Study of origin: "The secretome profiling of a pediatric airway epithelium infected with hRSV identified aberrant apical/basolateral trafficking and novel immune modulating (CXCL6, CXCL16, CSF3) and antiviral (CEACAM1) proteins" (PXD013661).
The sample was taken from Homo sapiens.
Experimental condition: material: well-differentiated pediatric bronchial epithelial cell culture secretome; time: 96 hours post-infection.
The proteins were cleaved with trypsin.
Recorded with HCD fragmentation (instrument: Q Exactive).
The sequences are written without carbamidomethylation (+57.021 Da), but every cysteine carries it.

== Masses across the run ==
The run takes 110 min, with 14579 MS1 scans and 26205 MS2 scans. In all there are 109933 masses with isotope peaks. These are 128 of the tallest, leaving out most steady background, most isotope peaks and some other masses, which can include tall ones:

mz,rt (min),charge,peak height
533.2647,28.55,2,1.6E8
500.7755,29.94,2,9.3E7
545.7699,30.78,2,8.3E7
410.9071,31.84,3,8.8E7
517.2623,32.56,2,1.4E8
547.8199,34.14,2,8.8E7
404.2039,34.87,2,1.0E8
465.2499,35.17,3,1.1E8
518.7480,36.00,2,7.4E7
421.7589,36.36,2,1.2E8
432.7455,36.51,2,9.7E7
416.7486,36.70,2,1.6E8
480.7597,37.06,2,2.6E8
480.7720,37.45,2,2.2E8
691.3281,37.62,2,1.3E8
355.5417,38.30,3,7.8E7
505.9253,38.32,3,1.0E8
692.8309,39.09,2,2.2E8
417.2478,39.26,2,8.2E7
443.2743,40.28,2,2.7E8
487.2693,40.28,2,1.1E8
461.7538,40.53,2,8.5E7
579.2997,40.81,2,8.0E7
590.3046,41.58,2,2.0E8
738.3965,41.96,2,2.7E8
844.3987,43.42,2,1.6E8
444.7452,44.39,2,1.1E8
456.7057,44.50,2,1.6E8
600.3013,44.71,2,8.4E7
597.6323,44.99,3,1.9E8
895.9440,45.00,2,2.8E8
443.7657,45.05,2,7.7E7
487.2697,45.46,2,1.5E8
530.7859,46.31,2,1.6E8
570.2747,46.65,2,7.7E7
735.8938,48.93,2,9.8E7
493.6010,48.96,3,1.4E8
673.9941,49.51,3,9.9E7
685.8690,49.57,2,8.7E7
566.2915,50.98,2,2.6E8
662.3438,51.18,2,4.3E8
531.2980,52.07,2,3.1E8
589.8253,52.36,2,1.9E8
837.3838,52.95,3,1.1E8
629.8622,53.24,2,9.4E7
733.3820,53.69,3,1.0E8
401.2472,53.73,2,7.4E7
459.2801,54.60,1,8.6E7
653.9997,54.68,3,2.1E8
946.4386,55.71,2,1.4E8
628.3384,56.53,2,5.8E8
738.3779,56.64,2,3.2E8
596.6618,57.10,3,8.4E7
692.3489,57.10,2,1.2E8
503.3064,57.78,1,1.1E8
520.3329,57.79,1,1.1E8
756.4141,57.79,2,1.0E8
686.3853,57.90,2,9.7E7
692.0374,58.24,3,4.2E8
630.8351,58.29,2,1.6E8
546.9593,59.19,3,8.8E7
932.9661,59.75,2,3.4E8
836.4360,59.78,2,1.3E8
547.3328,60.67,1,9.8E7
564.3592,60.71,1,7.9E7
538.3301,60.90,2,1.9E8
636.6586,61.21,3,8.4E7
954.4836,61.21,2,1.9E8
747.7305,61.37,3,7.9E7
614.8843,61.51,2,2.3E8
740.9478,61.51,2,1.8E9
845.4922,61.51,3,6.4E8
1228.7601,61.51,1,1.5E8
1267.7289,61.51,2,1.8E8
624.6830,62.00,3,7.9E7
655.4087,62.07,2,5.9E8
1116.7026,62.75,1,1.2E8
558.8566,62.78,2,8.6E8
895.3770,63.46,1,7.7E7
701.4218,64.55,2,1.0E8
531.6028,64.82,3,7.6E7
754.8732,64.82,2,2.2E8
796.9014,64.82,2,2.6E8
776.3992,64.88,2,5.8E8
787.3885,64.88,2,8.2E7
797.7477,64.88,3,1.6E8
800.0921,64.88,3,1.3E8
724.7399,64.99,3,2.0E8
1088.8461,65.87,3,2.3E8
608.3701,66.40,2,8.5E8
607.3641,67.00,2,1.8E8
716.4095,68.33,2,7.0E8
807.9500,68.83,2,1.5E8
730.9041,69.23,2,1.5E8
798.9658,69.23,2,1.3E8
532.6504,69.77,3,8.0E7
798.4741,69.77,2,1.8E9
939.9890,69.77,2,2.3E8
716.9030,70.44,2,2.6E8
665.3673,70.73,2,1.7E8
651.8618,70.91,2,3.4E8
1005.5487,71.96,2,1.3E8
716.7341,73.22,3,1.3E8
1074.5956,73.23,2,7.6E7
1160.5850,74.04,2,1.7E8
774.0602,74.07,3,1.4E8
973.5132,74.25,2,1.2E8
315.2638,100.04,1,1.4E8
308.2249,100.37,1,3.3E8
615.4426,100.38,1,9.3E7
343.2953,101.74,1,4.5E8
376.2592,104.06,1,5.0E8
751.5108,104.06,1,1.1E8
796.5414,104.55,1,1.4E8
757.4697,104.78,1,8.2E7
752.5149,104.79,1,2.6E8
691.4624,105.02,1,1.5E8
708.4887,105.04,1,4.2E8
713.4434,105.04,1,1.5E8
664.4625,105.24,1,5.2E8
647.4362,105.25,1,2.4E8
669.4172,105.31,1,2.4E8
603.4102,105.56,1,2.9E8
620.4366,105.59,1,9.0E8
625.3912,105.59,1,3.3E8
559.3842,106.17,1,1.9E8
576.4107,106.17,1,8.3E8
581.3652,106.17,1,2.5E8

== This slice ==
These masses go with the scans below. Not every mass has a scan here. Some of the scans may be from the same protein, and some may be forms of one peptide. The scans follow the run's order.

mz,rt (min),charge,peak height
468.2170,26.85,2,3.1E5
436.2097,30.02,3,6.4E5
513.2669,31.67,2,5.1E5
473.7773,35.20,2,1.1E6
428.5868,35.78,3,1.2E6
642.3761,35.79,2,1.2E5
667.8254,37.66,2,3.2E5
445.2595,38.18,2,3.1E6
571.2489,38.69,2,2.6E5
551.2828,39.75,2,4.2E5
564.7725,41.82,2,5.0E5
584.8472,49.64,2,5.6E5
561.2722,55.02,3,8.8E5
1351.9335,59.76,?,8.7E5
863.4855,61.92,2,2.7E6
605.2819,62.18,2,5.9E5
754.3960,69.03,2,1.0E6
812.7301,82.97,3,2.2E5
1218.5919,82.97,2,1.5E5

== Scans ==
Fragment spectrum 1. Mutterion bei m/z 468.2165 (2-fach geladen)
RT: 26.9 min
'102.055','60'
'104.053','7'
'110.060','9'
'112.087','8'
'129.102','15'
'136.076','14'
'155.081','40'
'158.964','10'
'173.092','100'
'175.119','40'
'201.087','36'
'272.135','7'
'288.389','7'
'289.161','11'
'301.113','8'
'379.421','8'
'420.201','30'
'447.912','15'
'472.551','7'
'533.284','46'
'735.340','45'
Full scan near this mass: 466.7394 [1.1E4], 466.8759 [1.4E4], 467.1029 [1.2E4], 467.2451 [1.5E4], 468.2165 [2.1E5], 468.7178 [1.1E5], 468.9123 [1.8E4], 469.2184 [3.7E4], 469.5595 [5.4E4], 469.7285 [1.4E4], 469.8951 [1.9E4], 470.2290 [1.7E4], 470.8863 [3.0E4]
Matched peaks:
- 175.12: y1
- 289.16: y2
- 420.20: y3
- 533.28: y4
- 735.34: y6
- 201.09: b2
- 272.14: y2-NH3
- 173.09: a2
- 102.06: Imm-E
- 104.05: Imm-M
- 112.09: Imm-R-NH3
Sequences that fit:
#1 AESDIMNR 0.99

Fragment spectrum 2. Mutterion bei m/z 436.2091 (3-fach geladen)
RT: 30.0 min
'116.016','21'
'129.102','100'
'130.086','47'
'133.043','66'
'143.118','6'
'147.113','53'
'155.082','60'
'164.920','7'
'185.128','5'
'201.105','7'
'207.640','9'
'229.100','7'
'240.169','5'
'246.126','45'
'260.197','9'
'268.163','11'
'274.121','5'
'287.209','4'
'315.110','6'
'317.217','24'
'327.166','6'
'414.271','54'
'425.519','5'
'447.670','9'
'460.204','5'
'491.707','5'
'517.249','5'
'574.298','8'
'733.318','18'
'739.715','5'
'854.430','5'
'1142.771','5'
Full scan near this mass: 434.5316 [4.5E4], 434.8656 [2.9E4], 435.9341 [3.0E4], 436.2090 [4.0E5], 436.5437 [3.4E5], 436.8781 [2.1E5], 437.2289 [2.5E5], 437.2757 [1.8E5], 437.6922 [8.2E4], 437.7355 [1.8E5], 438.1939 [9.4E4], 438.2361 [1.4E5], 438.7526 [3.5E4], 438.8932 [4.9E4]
Matched peaks:
- 147.11: y1
- 260.20: y2
- 317.22: y3
- 414.27: y4
- 207.64: y4^2
- 574.30: y5
- 274.12: b2
- 517.25: b4
- 733.32: b6
- 129.10: y1-H2O
- 130.09: y1-NH3
- 133.04: a1
- 246.13: a2
- 155.08: int. PG
- 268.16: int. PGI
- 315.11: int. CPG
- 460.20: int. KDTD
Sequences that fit:
#1 CLKDTDCPGIK 0.99

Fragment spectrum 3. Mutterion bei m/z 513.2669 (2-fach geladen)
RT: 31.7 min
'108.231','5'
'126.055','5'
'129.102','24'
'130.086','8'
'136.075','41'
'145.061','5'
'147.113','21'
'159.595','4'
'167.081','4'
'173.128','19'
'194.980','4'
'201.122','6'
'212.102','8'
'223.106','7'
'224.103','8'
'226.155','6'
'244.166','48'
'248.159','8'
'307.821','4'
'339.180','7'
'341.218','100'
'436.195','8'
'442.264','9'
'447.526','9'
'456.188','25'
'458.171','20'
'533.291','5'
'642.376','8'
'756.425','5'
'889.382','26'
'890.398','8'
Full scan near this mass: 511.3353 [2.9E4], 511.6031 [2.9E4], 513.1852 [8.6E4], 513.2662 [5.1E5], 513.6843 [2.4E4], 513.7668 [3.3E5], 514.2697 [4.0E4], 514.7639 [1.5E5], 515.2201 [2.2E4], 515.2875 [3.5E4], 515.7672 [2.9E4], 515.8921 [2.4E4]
Matched peaks:
- 147.11: y1
- 244.17: y2
- 341.22: y3
- 442.26: y4
- 642.38: y6
- 756.43: y7
- 129.10: y1-H2O
- 130.09: y1-NH3
- 226.16: y2-H2O
- 145.06: a2
- 173.13: int. SL-CO
- 201.12: int. SL
- 212.10: int. PN
Sequences that fit:
#1 DGPNSLTPPK 0.99

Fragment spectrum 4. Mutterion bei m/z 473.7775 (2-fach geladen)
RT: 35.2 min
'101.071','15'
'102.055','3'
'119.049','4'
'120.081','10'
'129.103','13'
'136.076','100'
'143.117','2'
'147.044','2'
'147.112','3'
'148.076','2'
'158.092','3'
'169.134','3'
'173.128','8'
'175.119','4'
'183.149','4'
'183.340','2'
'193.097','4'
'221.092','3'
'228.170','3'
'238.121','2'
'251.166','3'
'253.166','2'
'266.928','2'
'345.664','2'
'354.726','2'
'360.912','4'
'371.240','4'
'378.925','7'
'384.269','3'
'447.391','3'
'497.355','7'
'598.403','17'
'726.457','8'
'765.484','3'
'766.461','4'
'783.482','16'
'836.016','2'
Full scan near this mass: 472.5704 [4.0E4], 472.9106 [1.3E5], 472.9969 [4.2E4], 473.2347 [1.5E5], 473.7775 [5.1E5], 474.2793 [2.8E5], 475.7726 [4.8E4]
Matched peaks:
- 175.12: y1
- 371.24: y3
- 598.40: y5
- 726.46: y6
- 783.48: y7
- 221.09: b2
- 158.09: y1-NH3
- 766.46: y7-NH3
- 193.10: a2
- 228.17: int. VK
- 101.07: Imm-Q
- 136.08: Imm-Y
Sequences that fit:
#1 YGQVKPVR 0.99

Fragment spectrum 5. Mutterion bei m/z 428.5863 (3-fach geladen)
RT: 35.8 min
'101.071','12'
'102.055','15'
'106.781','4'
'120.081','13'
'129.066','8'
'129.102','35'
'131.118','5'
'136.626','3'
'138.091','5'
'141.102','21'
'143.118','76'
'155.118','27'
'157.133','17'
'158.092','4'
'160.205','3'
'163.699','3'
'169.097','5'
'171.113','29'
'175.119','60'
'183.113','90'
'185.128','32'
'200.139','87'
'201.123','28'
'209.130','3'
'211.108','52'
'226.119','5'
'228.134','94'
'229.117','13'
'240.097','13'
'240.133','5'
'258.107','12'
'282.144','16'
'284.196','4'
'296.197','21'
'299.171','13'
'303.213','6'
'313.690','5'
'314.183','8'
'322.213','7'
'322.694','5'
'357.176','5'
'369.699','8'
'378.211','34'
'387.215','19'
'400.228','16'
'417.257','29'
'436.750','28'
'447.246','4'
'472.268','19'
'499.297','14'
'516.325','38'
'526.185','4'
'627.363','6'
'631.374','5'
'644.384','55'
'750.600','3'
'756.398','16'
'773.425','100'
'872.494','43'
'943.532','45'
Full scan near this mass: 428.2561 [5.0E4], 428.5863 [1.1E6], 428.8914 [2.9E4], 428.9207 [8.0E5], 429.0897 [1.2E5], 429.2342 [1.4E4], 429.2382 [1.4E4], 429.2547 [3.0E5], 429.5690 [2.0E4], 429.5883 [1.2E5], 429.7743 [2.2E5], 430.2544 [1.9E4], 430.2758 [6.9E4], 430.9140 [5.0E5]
Matched peaks:
- 175.12: y1
- 303.21: y2
- 417.26: y3
- 209.13: y3^2
- 516.33: y4
- 644.38: y5
- 322.69: y5^2
- 773.43: y6
- 387.22: y6^2
- 872.49: y7
- 436.75: y7^2
- 943.53: y8
- 472.27: y8^2
- 228.13: b2
- 158.09: y1-NH3
- 400.23: y3-NH3
- 499.30: y4-NH3
- 627.36: y5-NH3
- 314.18: y5-NH3^2
- 756.40: y6-NH3
- 378.21: y6-H2O^2
- 211.11: b2-NH3
- 200.14: a2
- 143.12: int. AV-CO
- 157.13: int. IA-CO
- 171.11: int. AV
- 185.13: int. IA
- 201.12: int. VE-CO
- 229.12: int. VE
- 240.10: int. EQ-H2O
- 258.11: int. EQ
- 284.20: int. IAV
- 299.17: int. NIA
- 357.18: int. VEQ
- 101.07: Imm-Q
- 102.06: Imm-E
Sequences that fit:
#1 LNIAVEQVNKR 0.99

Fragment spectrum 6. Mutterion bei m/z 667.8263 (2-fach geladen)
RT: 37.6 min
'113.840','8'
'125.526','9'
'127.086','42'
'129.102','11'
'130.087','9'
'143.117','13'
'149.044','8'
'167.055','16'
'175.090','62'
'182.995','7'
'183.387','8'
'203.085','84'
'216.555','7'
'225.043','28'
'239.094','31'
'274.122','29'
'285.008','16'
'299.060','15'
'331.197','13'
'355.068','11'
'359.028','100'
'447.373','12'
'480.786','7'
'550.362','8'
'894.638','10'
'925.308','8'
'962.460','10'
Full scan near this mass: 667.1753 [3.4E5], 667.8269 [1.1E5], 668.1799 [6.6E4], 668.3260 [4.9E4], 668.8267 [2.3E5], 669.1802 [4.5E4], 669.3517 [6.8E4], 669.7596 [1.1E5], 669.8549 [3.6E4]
Matched peaks:
- 331.20: y3
- 962.46: y9
- 203.09: b2
- 274.12: b3
- 129.10: y1-H2O
- 130.09: y1-NH3
- 175.09: a2
Sequences that fit:
#1 AMAVGATECISPK 0.90

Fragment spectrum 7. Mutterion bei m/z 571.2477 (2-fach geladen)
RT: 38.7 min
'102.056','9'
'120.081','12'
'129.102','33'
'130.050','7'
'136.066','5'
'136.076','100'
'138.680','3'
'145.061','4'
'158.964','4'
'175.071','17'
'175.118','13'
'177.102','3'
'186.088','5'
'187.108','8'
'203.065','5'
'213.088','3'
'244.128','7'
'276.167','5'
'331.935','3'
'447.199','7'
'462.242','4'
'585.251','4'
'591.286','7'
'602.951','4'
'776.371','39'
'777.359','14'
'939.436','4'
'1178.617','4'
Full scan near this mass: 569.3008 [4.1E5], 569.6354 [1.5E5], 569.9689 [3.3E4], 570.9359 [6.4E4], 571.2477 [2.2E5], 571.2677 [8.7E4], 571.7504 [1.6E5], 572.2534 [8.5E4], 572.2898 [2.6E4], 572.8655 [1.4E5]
Matched peaks:
- 175.12: y1
- 276.17: y2
- 462.24: y3
- 591.29: y4
- 776.37: y6
- 939.44: y7
- 203.07: b2
- 175.07: a2
- 186.09: int. GQ
- 102.06: Imm-E
- 136.08: Imm-Y
Sequences that fit:
#1 DSYGQEWTR 0.99

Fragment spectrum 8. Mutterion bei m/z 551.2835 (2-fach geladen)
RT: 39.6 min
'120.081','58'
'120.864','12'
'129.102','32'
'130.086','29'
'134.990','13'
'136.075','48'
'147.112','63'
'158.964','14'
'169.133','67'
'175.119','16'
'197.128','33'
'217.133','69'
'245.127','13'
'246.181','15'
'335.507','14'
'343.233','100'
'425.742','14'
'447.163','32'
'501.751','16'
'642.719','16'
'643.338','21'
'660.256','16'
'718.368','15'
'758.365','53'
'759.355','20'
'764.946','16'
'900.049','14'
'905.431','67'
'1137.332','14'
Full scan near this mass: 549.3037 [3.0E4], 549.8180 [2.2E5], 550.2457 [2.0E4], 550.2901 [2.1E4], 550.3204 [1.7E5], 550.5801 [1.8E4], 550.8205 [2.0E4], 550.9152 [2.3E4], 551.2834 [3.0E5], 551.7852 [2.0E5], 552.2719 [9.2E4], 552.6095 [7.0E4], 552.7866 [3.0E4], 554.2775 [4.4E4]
Matched peaks:
- 147.11: y1
- 246.18: y2
- 343.23: y3
- 643.34: y6
- 758.37: y7
- 905.43: y8
- 501.75: y9^2
- 197.13: b2
- 129.10: y1-H2O
- 130.09: y1-NH3
- 169.13: a2
- 217.13: int. PF-CO
- 245.13: int. PF
- 660.26: int. PFN[Deamidated]GQD
- 120.08: Imm-F
Sequences that fit:
#1 VPFN[Deamidated]GQDPVK 0.99

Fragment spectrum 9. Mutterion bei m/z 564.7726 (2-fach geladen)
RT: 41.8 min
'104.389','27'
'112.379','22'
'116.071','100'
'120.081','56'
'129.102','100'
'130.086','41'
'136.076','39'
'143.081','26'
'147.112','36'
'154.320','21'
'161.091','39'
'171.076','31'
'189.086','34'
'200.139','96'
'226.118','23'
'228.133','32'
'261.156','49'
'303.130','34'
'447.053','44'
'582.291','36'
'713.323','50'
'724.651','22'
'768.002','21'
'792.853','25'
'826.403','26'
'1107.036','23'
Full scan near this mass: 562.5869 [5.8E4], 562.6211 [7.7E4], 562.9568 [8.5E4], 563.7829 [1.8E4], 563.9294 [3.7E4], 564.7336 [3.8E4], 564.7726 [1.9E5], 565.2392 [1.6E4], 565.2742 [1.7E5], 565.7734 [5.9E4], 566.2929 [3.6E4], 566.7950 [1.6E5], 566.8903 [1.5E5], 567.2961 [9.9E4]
Matched peaks:
- 147.11: y1
- 261.16: y2
- 582.29: y5
- 713.32: y6
- 826.40: y7
- 189.09: b2
- 303.13: b3
- 129.10: y1-H2O
- 130.09: y1-NH3
- 171.08: b2-H2O
- 161.09: a2
- 200.14: int. NI-CO
- 228.13: int. NI
- 120.08: Imm-F
Sequences that fit:
#1 STNIMSSFNK 0.99

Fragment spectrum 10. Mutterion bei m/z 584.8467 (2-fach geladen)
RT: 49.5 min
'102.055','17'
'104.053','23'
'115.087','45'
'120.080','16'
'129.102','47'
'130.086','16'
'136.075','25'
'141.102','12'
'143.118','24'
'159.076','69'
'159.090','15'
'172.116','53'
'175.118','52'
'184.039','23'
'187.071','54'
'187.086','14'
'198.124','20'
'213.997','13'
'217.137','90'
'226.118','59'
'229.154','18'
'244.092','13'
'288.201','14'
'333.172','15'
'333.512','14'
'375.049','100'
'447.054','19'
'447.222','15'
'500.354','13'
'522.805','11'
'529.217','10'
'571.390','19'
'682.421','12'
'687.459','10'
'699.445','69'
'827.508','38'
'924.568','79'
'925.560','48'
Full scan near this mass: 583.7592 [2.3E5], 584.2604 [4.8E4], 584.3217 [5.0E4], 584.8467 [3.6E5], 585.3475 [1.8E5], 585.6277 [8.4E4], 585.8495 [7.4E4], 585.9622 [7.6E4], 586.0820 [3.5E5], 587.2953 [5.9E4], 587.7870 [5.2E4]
Matched peaks:
- 175.12: y1
- 288.20: y2
- 500.35: y4
- 571.39: y5
- 699.45: y6
- 827.51: y7
- 924.57: y8
- 682.42: y6-NH3
- 217.14: a2
- 104.05: Imm-M
Sequences that fit:
#1 MIPQQALVIR 0.99

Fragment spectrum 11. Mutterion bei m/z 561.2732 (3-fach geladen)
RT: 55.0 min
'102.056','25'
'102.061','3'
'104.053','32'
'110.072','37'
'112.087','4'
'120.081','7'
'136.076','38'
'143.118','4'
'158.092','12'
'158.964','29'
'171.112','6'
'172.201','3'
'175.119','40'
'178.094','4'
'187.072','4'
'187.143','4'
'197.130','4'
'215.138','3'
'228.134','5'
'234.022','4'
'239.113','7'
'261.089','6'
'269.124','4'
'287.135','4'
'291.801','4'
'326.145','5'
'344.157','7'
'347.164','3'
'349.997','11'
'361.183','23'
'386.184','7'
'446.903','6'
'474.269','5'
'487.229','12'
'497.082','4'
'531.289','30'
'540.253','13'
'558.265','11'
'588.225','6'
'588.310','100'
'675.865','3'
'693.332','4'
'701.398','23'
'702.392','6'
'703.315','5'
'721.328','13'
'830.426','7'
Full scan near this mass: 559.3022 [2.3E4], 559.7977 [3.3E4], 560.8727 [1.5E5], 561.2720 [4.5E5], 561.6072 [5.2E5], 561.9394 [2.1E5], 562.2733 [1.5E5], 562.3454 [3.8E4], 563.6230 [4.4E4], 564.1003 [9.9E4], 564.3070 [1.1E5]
Matched peaks:
- 175.12: y1
- 361.18: y3
- 474.27: y4
- 531.29: y5
- 588.31: y6
- 701.40: y7
- 830.43: y8
- 386.18: b3
- 487.23: b4
- 558.27: b5
- 721.33: b6
- 158.09: y1-NH3
- 287.14: y2-NH3
- 344.16: y3-NH3
- 540.25: b5-H2O
- 703.32: b6-H2O
- 693.33: a6
- 143.12: int. LG-CO
- 171.11: int. LG
- 187.07: int. GE
- 228.13: int. LGG
- 239.11: int. HT
- 261.09: int. ME
- 102.06: Imm-E
- 104.05: Imm-M
- 110.07: Imm-H
- 112.09: Imm-R-NH3
- 120.08: Imm-F
- 136.08: Imm-Y
Sequences that fit:
#1 TFHTAYMELGGLGER 0.99

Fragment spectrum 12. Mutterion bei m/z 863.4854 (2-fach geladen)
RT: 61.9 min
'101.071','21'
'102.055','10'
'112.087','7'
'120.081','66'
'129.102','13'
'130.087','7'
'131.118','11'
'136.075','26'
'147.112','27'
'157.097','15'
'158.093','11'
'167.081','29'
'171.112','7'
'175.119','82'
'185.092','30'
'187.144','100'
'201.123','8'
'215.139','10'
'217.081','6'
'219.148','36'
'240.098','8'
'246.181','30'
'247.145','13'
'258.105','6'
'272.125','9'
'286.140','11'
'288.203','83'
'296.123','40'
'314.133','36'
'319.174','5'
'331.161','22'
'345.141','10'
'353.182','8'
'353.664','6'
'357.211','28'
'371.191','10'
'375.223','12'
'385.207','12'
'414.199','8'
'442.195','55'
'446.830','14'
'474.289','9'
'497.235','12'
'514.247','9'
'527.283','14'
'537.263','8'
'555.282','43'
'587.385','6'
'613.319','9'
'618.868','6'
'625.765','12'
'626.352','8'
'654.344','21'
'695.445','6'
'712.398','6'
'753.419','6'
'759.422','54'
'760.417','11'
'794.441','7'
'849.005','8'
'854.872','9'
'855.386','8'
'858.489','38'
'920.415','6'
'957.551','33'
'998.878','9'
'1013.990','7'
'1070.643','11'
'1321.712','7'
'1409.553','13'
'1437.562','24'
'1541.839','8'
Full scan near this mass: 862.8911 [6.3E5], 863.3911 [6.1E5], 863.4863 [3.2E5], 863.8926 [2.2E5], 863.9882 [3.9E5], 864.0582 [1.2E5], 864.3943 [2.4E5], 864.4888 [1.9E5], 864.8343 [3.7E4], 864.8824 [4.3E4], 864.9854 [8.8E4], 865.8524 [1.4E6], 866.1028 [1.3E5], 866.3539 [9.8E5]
Matched peaks:
- 147.11: y1
- 246.18: y2
- 375.22: y3
- 474.29: y4
- 759.42: y7
- 858.49: y8
- 957.55: y9
- 1070.64: y10
- 215.14: b2
- 129.10: y1-H2O
- 130.09: y1-NH3
- 357.21: y3-H2O
- 187.14: a2
- 272.13: int. VGD
- 286.14: int. GDI
- 296.12: int. PSE-H2O
- 314.13: int. PSE
- 345.14: int. SEQ
- 353.18: int. EQL-H2O
- 371.19: int. EQL
- 385.21: int. VGDI
- 442.20: int. PSEQ
- 654.34: int. PSEQLV
- 101.07: Imm-Q
- 102.06: Imm-E
Sequences that fit:
#1 TIPSEQLVVGDIVEVK 0.99

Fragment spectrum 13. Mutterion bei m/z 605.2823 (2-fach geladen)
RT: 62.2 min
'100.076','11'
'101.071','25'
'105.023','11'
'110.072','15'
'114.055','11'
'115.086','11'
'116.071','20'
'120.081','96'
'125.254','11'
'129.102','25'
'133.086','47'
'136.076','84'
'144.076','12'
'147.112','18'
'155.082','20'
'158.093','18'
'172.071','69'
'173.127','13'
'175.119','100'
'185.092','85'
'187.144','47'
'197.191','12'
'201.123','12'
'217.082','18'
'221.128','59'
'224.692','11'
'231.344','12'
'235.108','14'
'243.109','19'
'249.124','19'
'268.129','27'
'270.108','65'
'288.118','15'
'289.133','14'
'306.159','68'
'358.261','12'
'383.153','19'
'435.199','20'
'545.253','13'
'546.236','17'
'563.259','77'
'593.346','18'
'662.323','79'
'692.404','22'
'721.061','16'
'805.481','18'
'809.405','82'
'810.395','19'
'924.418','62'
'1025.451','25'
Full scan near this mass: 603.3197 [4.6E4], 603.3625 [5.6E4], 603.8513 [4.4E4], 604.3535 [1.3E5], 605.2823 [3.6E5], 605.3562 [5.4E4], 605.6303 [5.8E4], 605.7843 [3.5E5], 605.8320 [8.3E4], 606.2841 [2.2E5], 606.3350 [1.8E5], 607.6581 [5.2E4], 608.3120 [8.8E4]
Matched peaks:
- 175.12: y1
- 306.16: y2
- 435.20: y3
- 563.26: y4
- 662.32: y5
- 809.41: y6
- 924.42: y7
- 114.06: b1
- 185.09: b2
- 158.09: y1-NH3
- 289.13: y2-NH3
- 545.25: y4-H2O
- 546.24: y4-NH3
- 268.13: b3-H2O
- 383.15: b4-H2O
- 217.08: int. TD
- 270.11: int. ATD-H2O
- 288.12: int. ATD
- 101.07: Imm-Q
- 120.08: Imm-F
Sequences that fit:
#1 [Acetyl]-AATDFVQEMR 0.99

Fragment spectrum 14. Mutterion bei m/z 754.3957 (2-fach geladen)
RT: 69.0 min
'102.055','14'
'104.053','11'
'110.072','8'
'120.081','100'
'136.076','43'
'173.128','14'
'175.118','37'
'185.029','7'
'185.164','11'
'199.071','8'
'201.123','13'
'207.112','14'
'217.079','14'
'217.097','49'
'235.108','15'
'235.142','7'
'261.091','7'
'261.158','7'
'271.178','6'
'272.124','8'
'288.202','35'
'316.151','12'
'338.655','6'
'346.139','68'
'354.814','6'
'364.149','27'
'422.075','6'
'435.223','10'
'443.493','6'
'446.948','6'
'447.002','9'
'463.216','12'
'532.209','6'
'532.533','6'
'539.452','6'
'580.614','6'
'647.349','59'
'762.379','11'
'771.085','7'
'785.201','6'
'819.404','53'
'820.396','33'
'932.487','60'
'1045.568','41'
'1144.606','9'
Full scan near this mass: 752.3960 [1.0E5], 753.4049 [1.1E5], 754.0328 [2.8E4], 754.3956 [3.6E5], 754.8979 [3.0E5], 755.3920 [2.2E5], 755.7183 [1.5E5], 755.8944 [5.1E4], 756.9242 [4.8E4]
Matched peaks:
- 175.12: y1
- 288.20: y2
- 647.35: y5
- 762.38: y6
- 819.40: y7
- 932.49: y8
- 1045.57: y9
- 235.11: b2
- 364.15: b3
- 463.22: b4
- 271.18: y2-NH3
- 217.10: b2-H2O
- 346.14: b3-H2O
- 207.11: a2
- 435.22: a4
- 199.07: int. SE-H2O
- 217.08: int. SE
- 261.09: int. ME
- 272.12: int. GDV
- 316.15: int. SEV
- 102.06: Imm-E
- 104.05: Imm-M
- 120.08: Imm-F
Sequences that fit:
#1 FSEVILGDVMEIR 0.99

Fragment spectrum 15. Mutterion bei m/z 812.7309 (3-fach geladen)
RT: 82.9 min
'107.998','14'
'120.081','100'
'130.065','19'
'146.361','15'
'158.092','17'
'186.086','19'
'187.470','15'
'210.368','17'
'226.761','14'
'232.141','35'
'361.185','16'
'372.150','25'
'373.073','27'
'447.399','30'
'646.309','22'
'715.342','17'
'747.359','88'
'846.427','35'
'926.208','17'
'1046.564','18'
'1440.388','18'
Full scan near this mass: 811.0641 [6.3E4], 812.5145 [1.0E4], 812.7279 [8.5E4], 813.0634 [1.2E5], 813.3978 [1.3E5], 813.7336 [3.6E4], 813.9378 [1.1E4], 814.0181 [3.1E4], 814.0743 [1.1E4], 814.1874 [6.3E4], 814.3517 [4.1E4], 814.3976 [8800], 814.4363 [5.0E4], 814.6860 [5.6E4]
Matched peaks:
- 232.14: y2
- 361.19: y3
- 646.31: y6
- 747.36: y7
- 846.43: y8
- 186.09: b2
- 372.15: b4
- 715.34: b7
- 158.09: a2
- 120.08: Imm-F
Sequences that fit:
#1 NAADMVLLDDNFASIVTGVEEGR 0.90

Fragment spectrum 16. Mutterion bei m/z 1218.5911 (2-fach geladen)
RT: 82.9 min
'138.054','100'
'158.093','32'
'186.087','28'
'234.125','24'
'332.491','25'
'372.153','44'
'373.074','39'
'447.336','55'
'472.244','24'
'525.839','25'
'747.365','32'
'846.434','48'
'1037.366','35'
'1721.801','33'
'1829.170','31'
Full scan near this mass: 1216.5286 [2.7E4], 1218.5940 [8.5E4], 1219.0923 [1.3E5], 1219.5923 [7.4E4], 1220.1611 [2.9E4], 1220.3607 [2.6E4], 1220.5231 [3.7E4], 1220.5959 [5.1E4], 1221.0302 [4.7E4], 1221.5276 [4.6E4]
The same neutral mass as scan 15, at another charge and at about the same time. Recurring here: scan 15's b2, b4, y7 and y8.
Matched peaks:
- 747.37: y7
- 846.43: y8
- 186.09: b2
- 372.15: b4
- 158.09: a2
Sequences that fit:
#1 NAADMVLLDDNFASIVTGVEEGR 0.60

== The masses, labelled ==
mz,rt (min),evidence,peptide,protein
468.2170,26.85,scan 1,AESDIMNR,ATP12A
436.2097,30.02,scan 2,CLKDTDCPGIK,PI3
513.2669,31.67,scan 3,DGPNSLTPPK,ATP12A
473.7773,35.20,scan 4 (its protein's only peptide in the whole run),YGQVKPVR,ZFYVE28 (rests on one peptide)
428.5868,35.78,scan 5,LNIAVEQVNKR,ATP12A
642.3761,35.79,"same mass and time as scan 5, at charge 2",LNIAVEQVNKR,ATP12A
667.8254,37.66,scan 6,AMAVGATECISPK,ADH7
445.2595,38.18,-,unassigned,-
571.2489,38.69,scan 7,DSYGQEWTR,ATP12A
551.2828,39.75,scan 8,VPFN[Deamidated]GQDPVK,PI3
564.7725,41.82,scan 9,STNIMSSFNK,ATP12A
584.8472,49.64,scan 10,MIPQQALVIR,ATP12A
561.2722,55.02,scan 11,TFHTAYMELGGLGER,ATP12A
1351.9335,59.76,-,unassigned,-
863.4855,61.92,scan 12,TIPSEQLVVGDIVEVK,ATP12A
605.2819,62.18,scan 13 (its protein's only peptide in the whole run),[Acetyl]-AATDFVQEMR,SMIM5 (rests on one peptide)
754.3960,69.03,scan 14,FSEVILGDVMEIR,ATP12A
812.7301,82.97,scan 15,NAADMVLLDDNFASIVTGVEEGR,ATP12A
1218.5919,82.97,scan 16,NAADMVLLDDNFASIVTGVEEGR (uncertain),"ATP12A, if the peptide is right"

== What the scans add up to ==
- Scans 1, 3, 5, 7, 9, 10, 11, 12, 14 and 15: 10 peptides of Potassium-transporting ATPase alpha chain 2 (ATP12A, P54707). These scans cover residues 90-99, 169-188, 194-209, 474-486, 552-566, 663-673, 759-781, 842-849 and 915-923 of its 1039 residues. Scan 16 may belong here too.
- Scans 2 and 8: 2 peptides of Elafin (PI3, P19957). These scans cover residues 39-48 and 92-102 of its 117 residues.